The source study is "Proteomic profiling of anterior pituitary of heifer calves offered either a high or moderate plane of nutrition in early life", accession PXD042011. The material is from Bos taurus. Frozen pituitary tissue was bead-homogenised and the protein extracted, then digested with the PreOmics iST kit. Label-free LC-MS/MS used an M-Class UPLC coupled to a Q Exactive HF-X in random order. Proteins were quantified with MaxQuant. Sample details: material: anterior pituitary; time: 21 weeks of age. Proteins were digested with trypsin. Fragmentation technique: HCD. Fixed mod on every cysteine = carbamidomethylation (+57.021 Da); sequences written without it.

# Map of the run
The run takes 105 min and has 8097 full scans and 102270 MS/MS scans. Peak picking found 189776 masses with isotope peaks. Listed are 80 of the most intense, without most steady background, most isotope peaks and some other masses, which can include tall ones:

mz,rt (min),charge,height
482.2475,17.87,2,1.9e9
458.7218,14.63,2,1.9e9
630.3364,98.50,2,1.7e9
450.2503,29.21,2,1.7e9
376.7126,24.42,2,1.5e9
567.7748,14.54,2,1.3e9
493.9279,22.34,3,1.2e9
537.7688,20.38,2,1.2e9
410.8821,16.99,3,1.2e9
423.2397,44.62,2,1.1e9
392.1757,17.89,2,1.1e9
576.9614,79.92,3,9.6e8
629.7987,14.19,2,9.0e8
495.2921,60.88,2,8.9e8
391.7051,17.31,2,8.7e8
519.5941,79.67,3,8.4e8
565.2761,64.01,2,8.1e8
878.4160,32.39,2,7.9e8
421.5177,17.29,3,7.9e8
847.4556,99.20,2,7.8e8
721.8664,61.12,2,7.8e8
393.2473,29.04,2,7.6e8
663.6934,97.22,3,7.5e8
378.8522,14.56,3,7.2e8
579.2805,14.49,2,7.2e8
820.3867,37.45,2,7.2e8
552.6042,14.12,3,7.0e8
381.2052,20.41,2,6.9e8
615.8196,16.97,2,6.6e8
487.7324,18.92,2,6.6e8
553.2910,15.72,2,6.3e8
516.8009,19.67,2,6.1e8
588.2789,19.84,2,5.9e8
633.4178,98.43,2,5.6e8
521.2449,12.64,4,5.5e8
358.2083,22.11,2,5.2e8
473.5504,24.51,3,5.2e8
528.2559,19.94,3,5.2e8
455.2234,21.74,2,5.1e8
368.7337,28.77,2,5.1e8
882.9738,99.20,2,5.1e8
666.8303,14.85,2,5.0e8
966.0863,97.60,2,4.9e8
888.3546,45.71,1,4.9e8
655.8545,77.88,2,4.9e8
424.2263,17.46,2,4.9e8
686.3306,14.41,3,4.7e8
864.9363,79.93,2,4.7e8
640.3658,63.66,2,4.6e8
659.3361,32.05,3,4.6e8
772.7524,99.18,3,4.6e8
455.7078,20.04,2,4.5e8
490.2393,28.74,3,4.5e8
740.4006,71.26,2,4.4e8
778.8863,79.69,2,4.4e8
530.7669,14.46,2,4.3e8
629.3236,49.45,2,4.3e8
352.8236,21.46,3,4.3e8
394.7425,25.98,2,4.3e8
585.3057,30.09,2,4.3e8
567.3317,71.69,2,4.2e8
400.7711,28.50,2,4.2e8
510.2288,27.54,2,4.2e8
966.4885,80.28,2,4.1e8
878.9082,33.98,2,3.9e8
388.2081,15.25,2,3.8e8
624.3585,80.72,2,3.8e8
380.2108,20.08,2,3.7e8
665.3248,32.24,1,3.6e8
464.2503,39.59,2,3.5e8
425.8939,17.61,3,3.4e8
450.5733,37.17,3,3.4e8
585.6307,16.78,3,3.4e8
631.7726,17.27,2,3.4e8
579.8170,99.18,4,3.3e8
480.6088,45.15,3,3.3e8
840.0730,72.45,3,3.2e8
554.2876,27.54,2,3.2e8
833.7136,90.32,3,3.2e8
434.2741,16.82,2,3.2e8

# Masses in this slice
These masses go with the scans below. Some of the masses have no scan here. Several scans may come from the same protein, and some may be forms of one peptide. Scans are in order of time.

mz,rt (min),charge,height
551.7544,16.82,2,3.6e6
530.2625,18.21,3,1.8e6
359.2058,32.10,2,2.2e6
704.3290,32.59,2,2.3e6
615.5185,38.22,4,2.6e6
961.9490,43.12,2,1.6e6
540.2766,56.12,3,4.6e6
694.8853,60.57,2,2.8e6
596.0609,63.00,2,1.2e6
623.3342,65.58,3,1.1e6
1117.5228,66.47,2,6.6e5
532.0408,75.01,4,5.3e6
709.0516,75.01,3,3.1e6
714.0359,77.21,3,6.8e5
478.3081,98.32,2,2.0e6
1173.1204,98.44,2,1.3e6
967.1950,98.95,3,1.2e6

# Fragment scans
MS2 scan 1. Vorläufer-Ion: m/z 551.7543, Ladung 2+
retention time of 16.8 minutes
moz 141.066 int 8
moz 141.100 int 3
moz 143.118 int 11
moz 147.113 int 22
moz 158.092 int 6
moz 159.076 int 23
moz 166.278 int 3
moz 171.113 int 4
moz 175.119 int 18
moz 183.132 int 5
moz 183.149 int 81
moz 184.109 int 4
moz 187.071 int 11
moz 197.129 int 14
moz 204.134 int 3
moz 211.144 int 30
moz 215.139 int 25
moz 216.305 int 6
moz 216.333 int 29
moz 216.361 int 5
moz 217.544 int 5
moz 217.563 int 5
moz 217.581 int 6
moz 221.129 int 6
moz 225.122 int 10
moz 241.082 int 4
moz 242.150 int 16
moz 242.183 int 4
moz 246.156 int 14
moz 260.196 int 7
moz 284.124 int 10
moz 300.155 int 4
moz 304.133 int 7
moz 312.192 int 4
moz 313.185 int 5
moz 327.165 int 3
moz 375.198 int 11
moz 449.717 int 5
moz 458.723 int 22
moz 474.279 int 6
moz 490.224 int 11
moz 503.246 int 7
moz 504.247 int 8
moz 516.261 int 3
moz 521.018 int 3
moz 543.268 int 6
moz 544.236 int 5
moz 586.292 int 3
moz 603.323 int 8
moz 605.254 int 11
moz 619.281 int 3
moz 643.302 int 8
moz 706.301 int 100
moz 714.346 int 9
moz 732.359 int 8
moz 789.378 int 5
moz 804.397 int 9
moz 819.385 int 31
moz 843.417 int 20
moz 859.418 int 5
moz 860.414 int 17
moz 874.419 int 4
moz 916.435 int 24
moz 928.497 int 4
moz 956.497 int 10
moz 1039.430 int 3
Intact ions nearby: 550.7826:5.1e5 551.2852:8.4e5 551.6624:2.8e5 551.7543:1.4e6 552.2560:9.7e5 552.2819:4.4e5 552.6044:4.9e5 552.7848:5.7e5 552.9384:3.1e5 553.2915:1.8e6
Peak annotations:
175.119 y1 +R
246.156 y2 +A
375.198 y3 +E
490.224 y4 +D
605.254 y5 +D
706.301 y6 +T
819.385 y7 +I
916.435 y8 +P
458.723 y8²⁺
187.071 b2 +DA
284.124 b3 +P
158.092 y1-NH3
449.717 y8-H2O²⁺
159.076 a2
312.192 internal PIT
Candidate sequences: {"DAPITDDEAR": "very strong, 99%"}
Protein: Protein tyrosine phosphatase receptor type N2 (PTPRN2, F1MDF8)

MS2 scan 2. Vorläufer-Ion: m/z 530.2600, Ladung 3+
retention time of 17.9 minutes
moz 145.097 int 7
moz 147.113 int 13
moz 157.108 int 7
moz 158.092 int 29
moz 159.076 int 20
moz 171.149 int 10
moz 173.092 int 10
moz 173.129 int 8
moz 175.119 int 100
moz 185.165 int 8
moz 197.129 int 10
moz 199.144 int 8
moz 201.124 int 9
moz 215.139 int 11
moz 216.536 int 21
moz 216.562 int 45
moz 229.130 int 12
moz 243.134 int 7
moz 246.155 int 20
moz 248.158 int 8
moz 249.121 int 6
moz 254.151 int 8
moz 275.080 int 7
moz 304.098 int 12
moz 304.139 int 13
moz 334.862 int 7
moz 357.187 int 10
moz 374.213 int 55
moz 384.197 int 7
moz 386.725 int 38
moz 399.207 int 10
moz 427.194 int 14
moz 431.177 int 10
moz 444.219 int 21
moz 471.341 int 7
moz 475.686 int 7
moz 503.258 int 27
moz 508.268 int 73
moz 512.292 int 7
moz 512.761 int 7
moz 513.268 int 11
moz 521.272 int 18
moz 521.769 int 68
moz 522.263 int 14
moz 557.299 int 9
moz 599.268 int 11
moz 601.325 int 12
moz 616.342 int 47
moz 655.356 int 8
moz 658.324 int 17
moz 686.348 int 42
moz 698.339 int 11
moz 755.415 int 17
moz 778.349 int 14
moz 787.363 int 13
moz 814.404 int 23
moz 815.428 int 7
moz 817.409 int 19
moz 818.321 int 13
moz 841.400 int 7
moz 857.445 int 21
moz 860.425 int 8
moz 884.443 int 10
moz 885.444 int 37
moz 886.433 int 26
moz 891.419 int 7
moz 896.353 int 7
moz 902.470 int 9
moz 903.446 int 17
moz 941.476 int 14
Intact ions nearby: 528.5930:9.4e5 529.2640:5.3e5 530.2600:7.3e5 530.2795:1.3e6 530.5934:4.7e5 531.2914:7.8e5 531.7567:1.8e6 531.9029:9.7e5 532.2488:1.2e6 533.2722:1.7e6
Peak annotations:
175.119 y1 +R
399.207 y3 +HS
778.349 y6 +TYD
891.419 y7 +L
431.177 b3 +NRC
599.268 b5 +PA
698.339 b6 +V
157.108 y1-H2O
158.092 y1-NH3
522.263 y9-H2O²⁺
Candidate sequences: {"NRCPAVLTYDHSR": "strong, 90%"}
Protein: Protein tyrosine phosphatase receptor type N2 (PTPRN2, F1MDF8)

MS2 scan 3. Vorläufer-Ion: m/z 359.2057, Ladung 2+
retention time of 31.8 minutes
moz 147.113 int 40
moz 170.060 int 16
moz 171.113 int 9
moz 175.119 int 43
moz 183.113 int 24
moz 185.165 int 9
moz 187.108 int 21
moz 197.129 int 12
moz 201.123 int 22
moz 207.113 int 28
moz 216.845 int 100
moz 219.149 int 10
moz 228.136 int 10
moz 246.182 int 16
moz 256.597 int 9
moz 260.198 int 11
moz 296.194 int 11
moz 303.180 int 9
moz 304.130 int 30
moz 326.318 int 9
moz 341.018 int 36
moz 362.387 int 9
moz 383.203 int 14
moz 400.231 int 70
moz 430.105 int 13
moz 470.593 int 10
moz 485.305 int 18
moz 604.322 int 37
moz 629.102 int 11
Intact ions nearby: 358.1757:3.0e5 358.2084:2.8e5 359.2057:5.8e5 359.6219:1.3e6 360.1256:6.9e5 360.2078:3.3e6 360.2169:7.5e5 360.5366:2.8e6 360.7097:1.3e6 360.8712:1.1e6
Peak annotations: -
Candidate sequences: unknown

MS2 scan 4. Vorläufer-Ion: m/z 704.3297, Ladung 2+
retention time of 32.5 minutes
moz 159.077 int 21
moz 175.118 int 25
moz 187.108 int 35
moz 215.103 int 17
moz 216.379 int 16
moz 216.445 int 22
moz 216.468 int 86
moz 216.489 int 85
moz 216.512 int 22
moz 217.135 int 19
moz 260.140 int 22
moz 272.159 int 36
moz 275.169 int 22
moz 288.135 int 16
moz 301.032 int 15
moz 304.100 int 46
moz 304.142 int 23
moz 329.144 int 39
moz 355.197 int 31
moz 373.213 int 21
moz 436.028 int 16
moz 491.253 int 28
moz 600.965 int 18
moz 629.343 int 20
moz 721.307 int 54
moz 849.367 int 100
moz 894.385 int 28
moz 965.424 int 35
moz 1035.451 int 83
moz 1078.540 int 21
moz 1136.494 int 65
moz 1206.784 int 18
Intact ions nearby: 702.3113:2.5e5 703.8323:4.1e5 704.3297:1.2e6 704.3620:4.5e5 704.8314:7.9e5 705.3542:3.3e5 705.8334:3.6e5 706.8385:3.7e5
Peak annotations:
175.118 y1 +R
491.253 y4 +STQ
721.307 y6 +DD
849.367 y7 +Q
1035.451 y8 +W
1136.494 y9 +T
159.077 b2 +TG
272.159 b3 +L
373.213 b4 +T
355.197 b4-H2O
260.140 internal TW-CO
288.135 internal TW
Candidate sequences: {"TGLTWQDDSTQR": "very strong, 99%"}
Protein: Protein tyrosine phosphatase receptor type N2 (PTPRN2, F1MDF8)

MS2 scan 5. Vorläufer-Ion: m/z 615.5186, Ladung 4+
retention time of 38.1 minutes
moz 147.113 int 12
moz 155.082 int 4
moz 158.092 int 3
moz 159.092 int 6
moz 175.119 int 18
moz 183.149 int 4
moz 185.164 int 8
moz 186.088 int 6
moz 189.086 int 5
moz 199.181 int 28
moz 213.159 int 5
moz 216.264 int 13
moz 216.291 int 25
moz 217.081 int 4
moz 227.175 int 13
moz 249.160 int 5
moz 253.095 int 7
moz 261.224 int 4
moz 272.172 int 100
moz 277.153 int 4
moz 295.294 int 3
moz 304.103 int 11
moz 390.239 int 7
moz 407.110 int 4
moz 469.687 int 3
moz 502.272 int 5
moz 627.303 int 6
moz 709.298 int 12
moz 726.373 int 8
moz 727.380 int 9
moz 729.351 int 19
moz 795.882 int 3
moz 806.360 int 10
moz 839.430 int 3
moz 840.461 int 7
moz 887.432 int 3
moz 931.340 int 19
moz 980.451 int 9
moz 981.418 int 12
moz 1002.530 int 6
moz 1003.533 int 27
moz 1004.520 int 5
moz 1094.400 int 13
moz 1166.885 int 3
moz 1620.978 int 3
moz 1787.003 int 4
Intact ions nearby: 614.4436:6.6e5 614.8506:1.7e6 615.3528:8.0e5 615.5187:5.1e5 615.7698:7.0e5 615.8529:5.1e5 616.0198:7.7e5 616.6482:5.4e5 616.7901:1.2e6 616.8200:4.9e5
Peak annotations:
175.119 y1 +R
272.172 y2 +P
980.451 y8
217.081 b2 +SE
931.340 b9
1094.400 b10 +Y
158.092 y1-NH3
189.086 a2
709.298 internal PIMDHD
Candidate sequences: {"SENSHSSSDYINASPIMDHDPR": "strong, 90%"}
Protein: Protein tyrosine phosphatase receptor type N2 (PTPRN2, F1MDF8)

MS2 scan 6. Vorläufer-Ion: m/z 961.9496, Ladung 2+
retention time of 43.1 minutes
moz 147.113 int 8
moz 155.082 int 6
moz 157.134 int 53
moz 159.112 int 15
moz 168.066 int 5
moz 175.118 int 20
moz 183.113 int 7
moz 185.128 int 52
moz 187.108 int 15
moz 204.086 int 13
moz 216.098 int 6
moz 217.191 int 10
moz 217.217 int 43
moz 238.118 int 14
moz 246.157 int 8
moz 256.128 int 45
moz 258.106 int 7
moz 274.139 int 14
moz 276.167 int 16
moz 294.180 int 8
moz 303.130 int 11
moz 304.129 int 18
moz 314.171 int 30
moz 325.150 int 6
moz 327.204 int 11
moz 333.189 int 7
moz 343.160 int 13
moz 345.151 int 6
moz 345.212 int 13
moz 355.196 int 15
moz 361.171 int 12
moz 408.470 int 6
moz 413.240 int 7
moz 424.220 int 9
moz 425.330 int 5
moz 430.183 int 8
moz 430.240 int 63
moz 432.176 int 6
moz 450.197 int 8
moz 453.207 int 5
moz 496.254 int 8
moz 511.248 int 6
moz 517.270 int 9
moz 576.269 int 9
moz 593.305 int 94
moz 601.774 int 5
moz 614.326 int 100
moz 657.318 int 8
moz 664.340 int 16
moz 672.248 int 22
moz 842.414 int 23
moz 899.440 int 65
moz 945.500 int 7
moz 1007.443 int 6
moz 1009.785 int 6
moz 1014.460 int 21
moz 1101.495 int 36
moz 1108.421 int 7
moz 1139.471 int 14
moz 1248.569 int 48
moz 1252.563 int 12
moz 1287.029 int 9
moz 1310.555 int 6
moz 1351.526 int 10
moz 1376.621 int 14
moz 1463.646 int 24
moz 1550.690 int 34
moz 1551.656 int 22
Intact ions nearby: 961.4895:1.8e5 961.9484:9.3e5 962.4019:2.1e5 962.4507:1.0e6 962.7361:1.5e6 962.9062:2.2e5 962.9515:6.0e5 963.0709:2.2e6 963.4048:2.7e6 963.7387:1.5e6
Peak annotations:
175.118 y1 +R
246.157 y2 +A
333.189 y3 +S
430.240 y4 +P
517.270 y5 +S
614.326 y6 +P
842.414 y8 +PM
899.440 y9 +G
1014.460 y10 +D
1101.495 y11 +S
1248.569 y12 +F
1376.621 y13 +Q
1463.646 y14 +S
1550.690 y15 +S
187.108 b2 +VS
274.139 b3 +S
256.128 b3-H2O
355.196 b4-H2O
657.318 b7-H2O
1007.443 b10-NH3
159.112 a2
155.082 internal GP
216.098 internal SQ
303.130 internal SSQ
343.160 internal SPSA
361.171 internal SSVS
450.197 internal SSQF
Candidate sequences: {"VSSVSSQFSDGPMPSPSAR": "very strong, 99%"}
Protein: Protein tyrosine phosphatase receptor type N2 (PTPRN2, F1MDF8)

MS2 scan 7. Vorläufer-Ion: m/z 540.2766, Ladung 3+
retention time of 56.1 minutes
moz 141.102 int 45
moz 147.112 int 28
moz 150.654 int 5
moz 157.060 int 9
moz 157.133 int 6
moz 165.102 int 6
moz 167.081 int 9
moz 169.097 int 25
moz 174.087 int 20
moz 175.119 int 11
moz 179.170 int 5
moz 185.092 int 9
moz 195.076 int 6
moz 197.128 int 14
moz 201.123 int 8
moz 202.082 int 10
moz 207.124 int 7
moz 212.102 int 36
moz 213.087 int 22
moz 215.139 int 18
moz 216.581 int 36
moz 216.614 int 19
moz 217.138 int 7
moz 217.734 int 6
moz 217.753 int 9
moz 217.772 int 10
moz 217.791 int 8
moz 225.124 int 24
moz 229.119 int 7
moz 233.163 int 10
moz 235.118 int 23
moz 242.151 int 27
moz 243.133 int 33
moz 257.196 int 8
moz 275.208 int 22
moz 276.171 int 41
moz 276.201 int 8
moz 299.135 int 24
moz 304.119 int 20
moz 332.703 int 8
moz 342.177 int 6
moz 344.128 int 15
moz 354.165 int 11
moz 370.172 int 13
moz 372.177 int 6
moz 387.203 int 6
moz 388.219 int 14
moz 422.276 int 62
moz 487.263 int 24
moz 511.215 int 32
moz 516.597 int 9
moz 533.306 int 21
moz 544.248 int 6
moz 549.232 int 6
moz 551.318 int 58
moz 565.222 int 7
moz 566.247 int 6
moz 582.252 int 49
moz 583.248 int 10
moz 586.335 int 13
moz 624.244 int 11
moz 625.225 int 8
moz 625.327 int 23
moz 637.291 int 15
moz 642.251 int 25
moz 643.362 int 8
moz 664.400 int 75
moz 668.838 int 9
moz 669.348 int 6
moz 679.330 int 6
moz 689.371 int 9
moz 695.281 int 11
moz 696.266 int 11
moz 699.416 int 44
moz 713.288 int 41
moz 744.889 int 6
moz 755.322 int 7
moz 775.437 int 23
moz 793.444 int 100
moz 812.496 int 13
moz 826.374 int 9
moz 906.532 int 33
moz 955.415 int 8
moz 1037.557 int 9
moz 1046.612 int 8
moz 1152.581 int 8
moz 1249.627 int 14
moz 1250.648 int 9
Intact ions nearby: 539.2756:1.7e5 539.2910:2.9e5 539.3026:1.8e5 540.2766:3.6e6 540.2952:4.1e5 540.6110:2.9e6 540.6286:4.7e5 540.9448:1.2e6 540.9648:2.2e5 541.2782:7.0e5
Peak annotations:
147.112 y1 +K
275.208 y2 +K
422.276 y3 +F
551.318 y4 +E
664.400 y5 +I
332.703 y5²⁺
793.444 y6 +E
906.532 y7 +L
1037.557 y8 +M
1152.581 y9 +D
1249.627 y10 +P
625.327 y10²⁺
668.838 y11²⁺ +S
516.597 y13³⁺ +PN
169.097 b2 +AP
370.172 b4 +NS
582.252 b6 +PD
713.288 b7 +M
826.374 b8 +L
955.415 b9 +E
257.196 y2-H2O
533.306 y4-H2O
775.437 y6-H2O
388.219 y6-H2O²⁺
565.222 b6-NH3
695.281 b7-H2O
696.266 b7-NH3
141.102 a2
342.177 a4
167.081 internal SP-H2O
174.087 internal NS-CO
185.092 internal SP
202.082 internal NS
212.102 internal PN
213.087 internal PD
215.139 internal LE-CO
225.124 internal LE-H2O
243.133 internal LE
276.171 internal FK
299.135 internal PNS
344.128 internal PDM
354.165 internal EIE-H2O
372.177 internal EIE
511.215 internal PNSPD
642.251 internal PNSPDM
Candidate sequences: {"APNSPDMLEIEFKK": "very strong, 99%"}
Protein: Argininosuccinate synthase (ASS1, P14568)
Likely co-fragmented peptide: LQMEAPHIIVGTPGR, 3+, precursor 540.29. Ions: y1 175.119, b2 242.151, y5 487.263, y7 699.416, y8 812.496, y10 1046.612

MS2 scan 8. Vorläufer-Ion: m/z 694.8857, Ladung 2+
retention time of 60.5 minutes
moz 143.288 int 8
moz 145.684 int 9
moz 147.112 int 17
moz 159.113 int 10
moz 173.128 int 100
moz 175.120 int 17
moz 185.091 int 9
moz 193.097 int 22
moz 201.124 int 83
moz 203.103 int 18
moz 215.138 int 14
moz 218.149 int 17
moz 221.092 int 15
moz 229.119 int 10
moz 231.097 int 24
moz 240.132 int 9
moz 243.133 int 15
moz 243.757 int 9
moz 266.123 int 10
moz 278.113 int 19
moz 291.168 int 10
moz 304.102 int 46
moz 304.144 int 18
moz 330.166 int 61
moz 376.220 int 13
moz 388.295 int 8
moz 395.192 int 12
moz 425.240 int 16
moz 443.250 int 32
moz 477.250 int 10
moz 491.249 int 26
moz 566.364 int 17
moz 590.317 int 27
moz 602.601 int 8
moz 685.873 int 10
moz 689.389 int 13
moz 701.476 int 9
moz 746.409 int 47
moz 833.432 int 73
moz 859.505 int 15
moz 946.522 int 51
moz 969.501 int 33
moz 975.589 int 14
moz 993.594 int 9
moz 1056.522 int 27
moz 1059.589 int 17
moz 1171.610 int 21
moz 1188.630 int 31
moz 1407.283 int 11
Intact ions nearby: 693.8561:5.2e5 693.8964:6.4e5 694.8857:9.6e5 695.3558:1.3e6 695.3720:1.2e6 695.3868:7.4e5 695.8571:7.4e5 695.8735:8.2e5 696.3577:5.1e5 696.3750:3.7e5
Peak annotations:
147.112 y1 +K
376.220 y3 +QT
491.249 y4 +D
590.317 y5 +V
689.389 y6 +V
746.409 y7 +G
833.432 y8 +S
946.522 y9 +L
1059.589 y10 +L
1188.630 y11 +E
201.124 b2 +TV
330.166 b3 +E
443.250 b4 +L
1171.610 y11-NH3
425.240 b4-H2O
173.128 a2
685.873 precursor-H2O²⁺
215.138 internal EL-CO
229.119 internal VE
243.133 internal EL
Candidate sequences: {"TVELLSGVVDQTK": "very strong, 99%"}
Protein: Solute carrier family 25 member 13 (SLC25A13, F1MX88)

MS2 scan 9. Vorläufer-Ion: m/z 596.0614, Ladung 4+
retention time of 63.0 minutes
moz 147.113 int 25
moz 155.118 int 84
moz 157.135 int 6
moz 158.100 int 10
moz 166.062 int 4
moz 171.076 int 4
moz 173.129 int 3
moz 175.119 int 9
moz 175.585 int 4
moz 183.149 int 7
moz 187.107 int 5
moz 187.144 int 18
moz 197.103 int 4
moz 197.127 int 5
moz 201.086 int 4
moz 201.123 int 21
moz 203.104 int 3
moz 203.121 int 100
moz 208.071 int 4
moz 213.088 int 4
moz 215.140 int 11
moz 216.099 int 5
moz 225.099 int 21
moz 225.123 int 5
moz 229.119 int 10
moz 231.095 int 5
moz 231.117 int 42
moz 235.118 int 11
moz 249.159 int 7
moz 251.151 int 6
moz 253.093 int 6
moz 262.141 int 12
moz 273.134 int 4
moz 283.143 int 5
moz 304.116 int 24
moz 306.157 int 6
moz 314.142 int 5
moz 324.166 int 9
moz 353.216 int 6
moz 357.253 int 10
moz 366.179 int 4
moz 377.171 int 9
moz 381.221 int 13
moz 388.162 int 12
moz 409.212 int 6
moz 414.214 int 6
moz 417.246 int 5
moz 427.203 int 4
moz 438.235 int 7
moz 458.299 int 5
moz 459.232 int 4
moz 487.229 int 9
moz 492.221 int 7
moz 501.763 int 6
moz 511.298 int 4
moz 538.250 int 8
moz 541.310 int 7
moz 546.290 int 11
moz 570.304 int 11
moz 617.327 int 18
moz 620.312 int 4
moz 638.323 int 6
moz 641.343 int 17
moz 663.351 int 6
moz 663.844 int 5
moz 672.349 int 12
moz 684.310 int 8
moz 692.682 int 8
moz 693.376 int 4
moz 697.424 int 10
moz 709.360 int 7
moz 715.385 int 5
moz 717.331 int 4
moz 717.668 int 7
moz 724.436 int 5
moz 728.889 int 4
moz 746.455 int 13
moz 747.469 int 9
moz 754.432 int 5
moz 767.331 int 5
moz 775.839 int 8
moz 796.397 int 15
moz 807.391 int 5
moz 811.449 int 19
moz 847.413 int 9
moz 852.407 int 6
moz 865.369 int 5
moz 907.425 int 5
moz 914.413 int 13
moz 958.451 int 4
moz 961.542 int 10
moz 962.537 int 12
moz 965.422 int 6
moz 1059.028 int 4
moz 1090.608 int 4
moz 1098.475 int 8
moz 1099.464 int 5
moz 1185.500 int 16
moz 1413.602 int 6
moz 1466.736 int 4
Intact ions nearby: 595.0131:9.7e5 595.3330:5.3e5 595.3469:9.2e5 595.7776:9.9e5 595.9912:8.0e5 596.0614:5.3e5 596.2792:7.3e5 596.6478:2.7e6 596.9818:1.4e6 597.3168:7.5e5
Peak annotations:
147.113 y1 +K
381.221 y3 +PH
638.323 y5 +EQ
709.360 y6 +A
796.397 y7 +S
541.310 b5
672.349 b11²⁺
728.889 b12²⁺ +I
620.312 y5-H2O
907.425 y8-NH3
663.351 b11-H2O²⁺
663.844 b11-NH3²⁺
Candidate sequences: {"RLGVDLDRWMTIQSAEQPHK with an M+1 precursor": "strong, 90%"}
Protein: NADH dehydrogenase [ubiquinone] iron-sulfur protein 5 (NDUFS5, Q02379)

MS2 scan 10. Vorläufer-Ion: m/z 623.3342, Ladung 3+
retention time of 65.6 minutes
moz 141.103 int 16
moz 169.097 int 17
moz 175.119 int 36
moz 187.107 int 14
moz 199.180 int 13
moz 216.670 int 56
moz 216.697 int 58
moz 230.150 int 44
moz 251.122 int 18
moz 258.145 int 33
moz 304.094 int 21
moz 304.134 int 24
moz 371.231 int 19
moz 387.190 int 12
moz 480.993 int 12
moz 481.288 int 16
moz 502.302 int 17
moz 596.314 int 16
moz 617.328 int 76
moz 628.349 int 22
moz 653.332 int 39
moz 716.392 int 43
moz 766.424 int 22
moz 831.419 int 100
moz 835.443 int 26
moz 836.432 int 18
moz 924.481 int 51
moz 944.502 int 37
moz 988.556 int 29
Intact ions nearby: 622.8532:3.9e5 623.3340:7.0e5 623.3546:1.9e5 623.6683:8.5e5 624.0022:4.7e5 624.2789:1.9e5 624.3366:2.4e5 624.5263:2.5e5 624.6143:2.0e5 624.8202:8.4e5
Peak annotations:
175.119 y1 +R
502.302 y4 +EVV
617.328 y5 +D
716.392 y6 +V
831.419 y7 +D
944.502 y8 +L
481.288 b5
596.314 b6 +D
653.332 b7 +G
766.424 b8 +L
924.481 b10 +SA
835.443 b9-H2O
836.432 b9-NH3
141.103 internal PA-CO
169.097 internal PA
258.145 internal GLS
387.190 internal SALD
Candidate sequences: {"RPAGVDGLSALDVDEVVR": "very strong, 99%"}
Protein: Protein tyrosine phosphatase receptor type N2 (PTPRN2, F1MDF8)

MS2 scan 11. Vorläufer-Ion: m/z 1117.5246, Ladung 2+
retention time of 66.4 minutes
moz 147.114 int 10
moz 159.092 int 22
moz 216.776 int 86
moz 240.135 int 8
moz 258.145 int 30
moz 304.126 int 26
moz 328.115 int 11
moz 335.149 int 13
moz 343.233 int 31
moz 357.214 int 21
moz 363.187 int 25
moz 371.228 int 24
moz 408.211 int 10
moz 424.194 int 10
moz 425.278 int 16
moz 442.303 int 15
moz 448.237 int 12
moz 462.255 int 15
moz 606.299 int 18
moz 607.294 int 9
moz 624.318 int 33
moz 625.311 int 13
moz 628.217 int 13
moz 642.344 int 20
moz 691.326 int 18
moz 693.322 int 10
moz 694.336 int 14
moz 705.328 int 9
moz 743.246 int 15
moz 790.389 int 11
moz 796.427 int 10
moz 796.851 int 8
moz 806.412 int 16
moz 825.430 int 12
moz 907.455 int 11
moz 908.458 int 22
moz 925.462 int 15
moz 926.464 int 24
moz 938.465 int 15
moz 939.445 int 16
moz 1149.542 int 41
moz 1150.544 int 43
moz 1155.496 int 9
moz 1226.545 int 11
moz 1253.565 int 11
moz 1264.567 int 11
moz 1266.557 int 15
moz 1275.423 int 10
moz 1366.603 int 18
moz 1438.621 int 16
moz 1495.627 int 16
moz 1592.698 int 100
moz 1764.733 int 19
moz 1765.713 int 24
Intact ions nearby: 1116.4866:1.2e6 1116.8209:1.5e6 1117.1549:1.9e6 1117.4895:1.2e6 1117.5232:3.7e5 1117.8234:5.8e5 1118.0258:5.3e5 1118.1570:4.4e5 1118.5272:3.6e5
Peak annotations:
335.149 y2 +CR
448.237 y3 +L
705.328 y5 +QE
939.445 y7 +AY
1155.496 y9 +TD
1226.545 y10 +A
1438.621 y12 +PD
1495.627 y13 +G
1592.698 y14 +P
796.851 y14²⁺
1764.733 y16 +GD
258.145 b3 +LSG
371.228 b4 +L
642.344 b7 +VGD
796.427 b9 +PG
240.135 b3-H2O
343.233 a4
357.214 internal SGLV
Candidate sequences: {"LSGLVGDPGPDATDAYQELCR": "very strong, 99%"}
Protein: Protein tyrosine phosphatase receptor type N2 (PTPRN2, F1MDF8)

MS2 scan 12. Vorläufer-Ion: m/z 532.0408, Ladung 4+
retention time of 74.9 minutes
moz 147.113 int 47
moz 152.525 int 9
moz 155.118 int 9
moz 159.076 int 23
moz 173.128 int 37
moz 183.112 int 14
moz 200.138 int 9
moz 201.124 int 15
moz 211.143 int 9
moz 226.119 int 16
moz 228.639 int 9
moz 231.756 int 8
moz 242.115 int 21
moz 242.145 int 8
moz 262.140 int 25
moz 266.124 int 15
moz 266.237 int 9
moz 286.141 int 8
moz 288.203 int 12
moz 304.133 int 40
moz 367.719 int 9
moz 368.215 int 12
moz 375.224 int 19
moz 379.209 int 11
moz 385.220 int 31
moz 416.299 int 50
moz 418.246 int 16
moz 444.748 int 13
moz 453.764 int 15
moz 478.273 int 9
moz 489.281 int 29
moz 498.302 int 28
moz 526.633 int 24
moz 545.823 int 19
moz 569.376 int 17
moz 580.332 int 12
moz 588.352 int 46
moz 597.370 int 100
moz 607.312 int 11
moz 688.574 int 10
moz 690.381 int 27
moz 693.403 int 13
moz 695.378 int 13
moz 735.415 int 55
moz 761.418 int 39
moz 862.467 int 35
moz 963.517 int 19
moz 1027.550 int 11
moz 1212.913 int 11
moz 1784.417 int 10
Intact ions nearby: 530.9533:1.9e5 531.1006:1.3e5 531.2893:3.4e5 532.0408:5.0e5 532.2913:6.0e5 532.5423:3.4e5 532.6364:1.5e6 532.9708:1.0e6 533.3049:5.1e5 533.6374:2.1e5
Peak annotations:
147.113 y1 +K
416.299 y3 +LR
588.352 y5 +GD
735.415 y6 +F
368.215 y6²⁺
963.517 y8 +DI
1027.550 y20²⁺
159.076 b2 +AS
200.138 y3-NH3²⁺
242.115 b3-H2O
266.124 internal GAH
286.141 internal GLD
379.209 internal GAHL
Candidate sequences: {"ASTVGAHLPASGLDIFGDLRK": "strong, 90%"}
Protein: Signal peptidase complex catalytic subunit SEC11 (SEC11C, A0AAA9T6A1)
Likely co-fragmented peptide: RLDLVHTAALMLDK, 3+, precursor 532.64. Ions: y2 262.140, y3 375.224, b3 385.220, b4 498.302, b5 597.370, y6 690.381, y7 761.418, y8 862.467

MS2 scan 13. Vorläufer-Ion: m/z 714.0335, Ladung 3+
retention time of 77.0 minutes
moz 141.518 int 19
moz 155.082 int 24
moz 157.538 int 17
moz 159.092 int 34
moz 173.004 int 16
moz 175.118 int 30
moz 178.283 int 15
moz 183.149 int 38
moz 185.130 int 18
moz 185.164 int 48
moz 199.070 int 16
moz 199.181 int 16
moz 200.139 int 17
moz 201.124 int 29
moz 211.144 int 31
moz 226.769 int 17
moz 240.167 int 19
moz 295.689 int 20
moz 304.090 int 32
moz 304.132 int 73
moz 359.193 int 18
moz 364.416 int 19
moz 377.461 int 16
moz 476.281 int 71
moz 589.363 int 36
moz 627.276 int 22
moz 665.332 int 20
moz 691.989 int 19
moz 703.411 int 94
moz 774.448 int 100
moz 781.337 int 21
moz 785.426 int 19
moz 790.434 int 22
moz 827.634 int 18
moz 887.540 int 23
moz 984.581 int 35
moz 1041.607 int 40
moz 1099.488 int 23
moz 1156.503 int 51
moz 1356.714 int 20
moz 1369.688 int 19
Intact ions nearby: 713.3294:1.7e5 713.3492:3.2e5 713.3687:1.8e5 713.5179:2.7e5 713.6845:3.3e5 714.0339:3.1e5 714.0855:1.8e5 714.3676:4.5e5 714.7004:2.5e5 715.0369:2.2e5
Peak annotations:
175.118 y1 +R
476.281 y4 +STL
589.363 y5 +L
703.411 y6 +N
774.448 y7 +A
887.540 y8 +I
984.581 y9 +P
1041.607 y10 +G
211.144 b2 +IP
1099.488 b10
1156.503 b11 +G
627.276 b12²⁺ +P
183.149 a2
240.167 a3
155.082 internal PG
185.130 internal IA
201.124 internal LS
Candidate sequences: {"IPGFEHASMEGPIANLSTLR": "strong, 90%"}
Protein: Cilia- and flagella-associated protein 36 (CFAP36, Q3ZC62)

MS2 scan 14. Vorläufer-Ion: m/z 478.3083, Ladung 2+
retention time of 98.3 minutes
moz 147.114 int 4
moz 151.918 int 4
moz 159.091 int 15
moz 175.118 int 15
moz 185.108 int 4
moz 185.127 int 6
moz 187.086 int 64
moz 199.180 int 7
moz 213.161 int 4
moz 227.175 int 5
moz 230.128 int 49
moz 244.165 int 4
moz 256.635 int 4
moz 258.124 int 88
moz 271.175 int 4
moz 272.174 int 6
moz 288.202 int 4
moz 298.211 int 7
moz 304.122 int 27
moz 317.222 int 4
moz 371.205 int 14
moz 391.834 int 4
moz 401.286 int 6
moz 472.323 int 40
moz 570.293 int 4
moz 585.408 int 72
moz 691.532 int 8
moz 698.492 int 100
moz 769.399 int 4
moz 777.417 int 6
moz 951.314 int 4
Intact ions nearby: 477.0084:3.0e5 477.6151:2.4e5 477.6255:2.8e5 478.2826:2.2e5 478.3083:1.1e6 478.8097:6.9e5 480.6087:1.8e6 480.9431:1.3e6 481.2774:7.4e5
Peak annotations:
175.118 y1 +R
288.202 y2 +L
401.286 y3 +L
472.323 y4 +A
585.408 y5 +L
698.492 y6 +L
258.124 b2 +AW
371.205 b3 +L
271.175 y2-NH3
230.128 a2
185.127 internal LA
199.180 internal LL-CO
227.175 internal LL
298.211 internal LLA
159.091 immonium W
Candidate sequences: {"AWLLALLR": "very strong, 99%"}
Protein: Glycine N-methyltransferase (GNMT, A0ABI0P0W8)

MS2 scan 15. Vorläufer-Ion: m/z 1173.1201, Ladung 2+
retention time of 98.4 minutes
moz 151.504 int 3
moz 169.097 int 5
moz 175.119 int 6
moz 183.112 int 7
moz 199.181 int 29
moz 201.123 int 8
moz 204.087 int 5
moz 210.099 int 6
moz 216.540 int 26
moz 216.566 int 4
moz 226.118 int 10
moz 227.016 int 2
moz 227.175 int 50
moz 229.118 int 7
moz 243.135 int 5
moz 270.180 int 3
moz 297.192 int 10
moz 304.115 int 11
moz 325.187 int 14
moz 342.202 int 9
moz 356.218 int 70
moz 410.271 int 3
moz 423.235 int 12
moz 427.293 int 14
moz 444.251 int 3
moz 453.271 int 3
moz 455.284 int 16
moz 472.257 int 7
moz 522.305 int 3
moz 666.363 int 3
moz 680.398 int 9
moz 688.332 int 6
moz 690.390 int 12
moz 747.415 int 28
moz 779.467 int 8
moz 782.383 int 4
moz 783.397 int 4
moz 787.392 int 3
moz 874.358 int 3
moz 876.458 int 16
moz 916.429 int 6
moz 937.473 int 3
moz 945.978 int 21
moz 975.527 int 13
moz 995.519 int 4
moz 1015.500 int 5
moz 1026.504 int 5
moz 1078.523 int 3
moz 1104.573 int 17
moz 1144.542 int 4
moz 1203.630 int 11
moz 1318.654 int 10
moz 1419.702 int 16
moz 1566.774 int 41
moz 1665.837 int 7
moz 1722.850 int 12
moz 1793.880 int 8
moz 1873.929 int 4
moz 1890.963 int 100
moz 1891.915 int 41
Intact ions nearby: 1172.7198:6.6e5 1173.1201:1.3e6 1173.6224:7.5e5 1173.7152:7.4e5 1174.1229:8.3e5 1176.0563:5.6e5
Peak annotations:
175.119 y1 +R
423.235 y3 +TF
522.305 y4 +V
690.390 y6 +PA
747.415 y7 +G
876.458 y8 +E
975.527 y9 +V
1104.573 y10 +E
1203.630 y11 +V
1318.654 y12 +D
1419.702 y13 +T
1566.774 y14 +F
1665.837 y15 +V
1722.850 y16 +G
1793.880 y17 +A
1890.963 y18 +P
945.978 y18²⁺
995.519 y19²⁺ +V
227.175 b2 +LL
356.218 b3 +E
455.284 b4 +V
680.398 b7 +PAG
779.467 b8 +V
1873.929 y18-NH3
937.473 y18-NH3²⁺
199.181 a2
427.293 a4
169.097 internal PA
183.112 internal VT-H2O
201.123 internal VT
226.118 internal PAG
229.118 internal EV
243.135 internal LE
325.187 internal VPAG
342.202 internal LEV
472.257 internal PAGVF
Candidate sequences: {"LLEVPAGVFTDVEVEGPAVTFR": "very strong, 99%"}
Protein: Protein tyrosine phosphatase receptor type N2 (PTPRN2, F1MDF8)

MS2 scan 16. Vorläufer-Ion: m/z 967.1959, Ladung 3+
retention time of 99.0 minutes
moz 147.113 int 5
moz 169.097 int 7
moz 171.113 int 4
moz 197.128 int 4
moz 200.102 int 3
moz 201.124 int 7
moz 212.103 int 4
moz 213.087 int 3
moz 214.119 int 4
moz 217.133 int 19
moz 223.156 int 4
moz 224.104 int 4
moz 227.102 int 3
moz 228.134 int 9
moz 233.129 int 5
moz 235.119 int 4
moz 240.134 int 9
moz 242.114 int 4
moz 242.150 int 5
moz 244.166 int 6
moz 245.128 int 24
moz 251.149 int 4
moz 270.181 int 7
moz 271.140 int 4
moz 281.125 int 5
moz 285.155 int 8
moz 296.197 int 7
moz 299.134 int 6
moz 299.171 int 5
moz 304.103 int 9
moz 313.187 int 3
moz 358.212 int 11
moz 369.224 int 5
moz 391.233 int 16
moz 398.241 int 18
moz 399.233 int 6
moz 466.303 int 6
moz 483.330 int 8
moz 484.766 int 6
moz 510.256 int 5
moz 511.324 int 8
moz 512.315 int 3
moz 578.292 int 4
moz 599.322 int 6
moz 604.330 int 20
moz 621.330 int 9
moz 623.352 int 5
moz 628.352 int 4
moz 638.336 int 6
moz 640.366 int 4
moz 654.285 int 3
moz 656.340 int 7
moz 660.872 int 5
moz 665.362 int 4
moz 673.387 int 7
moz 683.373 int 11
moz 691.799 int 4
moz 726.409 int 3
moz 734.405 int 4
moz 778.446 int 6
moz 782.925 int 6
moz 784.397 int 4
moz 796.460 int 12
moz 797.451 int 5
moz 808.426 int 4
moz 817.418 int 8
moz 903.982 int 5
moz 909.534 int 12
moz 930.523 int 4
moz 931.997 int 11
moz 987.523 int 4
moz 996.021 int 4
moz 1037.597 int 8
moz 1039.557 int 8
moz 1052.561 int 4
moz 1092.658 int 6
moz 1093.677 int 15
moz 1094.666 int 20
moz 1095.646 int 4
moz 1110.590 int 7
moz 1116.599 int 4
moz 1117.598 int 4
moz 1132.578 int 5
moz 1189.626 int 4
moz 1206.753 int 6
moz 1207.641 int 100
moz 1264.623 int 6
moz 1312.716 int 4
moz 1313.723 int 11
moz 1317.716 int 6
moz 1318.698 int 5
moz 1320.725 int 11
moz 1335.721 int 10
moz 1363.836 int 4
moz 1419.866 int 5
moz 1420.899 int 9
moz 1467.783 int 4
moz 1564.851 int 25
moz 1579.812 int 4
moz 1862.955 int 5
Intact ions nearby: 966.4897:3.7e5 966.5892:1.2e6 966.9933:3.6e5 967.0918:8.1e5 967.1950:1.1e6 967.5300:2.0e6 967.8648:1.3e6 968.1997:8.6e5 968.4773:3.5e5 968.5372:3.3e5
Peak annotations:
147.113 y1 +K
391.233 y3 +PF
621.330 y5 +TE
734.405 y6 +L
484.766 y8²⁺ +PH
1039.557 y9 +A
1110.590 y10 +A
1207.641 y11 +P
604.330 y11²⁺
1320.725 y12 +L
660.872 y12²⁺
1467.783 y13 +F
1564.851 y14 +P
782.925 y14²⁺
1862.955 y18
931.997 y18²⁺
996.021 y19²⁺ +Q
1052.561 y20²⁺ +L
171.113 b2 +LG
270.181 b3 +V
398.241 b4 +Q
511.324 b5 +L
683.373 b7 +GD
796.460 b8 +L
909.534 b9 +L
1037.597 b10 +Q
1335.721 b14
1189.626 y11-H2O
987.523 y19-NH3²⁺
665.362 b7-H2O
778.446 b8-H2O
1317.716 b14-H2O
1318.698 b14-NH3
483.330 a5
169.097 internal PA
212.103 internal GPG
217.133 internal PF-CO
223.156 internal HL-CO
224.104 internal PGS-H2O
227.102 internal EP
228.134 internal VQ
235.119 internal PH
240.134 internal PAA
242.114 internal PGS
242.150 internal QL
245.128 internal PF
251.149 internal HL
285.155 internal GVQ
299.134 internal GPGS
299.171 internal QLG
358.212 internal PFL
578.292 internal PHLTE
599.322 internal PGSPFL
Candidate sequences: {"LGVQLGDLLQGPGSPFLPAAPHLTEPFK": "very strong, 99%"}
Protein: Protein tyrosine phosphatase receptor type N2 (PTPRN2, F1MDF8)

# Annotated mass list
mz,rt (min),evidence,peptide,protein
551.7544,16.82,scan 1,DAPITDDEAR,PTPRN2
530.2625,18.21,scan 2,NRCPAVLTYDHSR,PTPRN2
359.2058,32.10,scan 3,unassigned,-
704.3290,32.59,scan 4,TGLTWQDDSTQR,PTPRN2
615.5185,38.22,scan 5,SENSHSSSDYINASPIMDHDPR,PTPRN2
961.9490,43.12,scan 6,VSSVSSQFSDGPMPSPSAR,PTPRN2
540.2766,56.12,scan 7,APNSPDMLEIEFKK,ASS1
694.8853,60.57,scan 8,TVELLSGVVDQTK,SLC25A13
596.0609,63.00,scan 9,RLGVDLDRWMTIQSAEQPHK with an M+1 precursor,NDUFS5
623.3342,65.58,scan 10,RPAGVDGLSALDVDEVVR,PTPRN2
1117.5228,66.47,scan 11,LSGLVGDPGPDATDAYQELCR,PTPRN2
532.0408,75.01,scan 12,ASTVGAHLPASGLDIFGDLRK,SEC11C
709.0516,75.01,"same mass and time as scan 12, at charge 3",ASTVGAHLPASGLDIFGDLRK,SEC11C
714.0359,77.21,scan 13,IPGFEHASMEGPIANLSTLR,CFAP36
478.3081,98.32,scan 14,AWLLALLR,GNMT
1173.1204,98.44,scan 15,LLEVPAGVFTDVEVEGPAVTFR,PTPRN2
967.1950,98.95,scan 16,LGVQLGDLLQGPGSPFLPAAPHLTEPFK,PTPRN2

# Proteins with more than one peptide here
- Scans 1, 2, 4, 5, 6, 10, 11, 15 and 16: 9 peptides of Protein tyrosine phosphatase receptor type N2 (PTPRN2, F1MDF8). These scans cover residues 91-102, 293-302, 313-330, 389-416, 519-540, 634-654, 673-691, 757-769 and 774-795 of its 998 residues.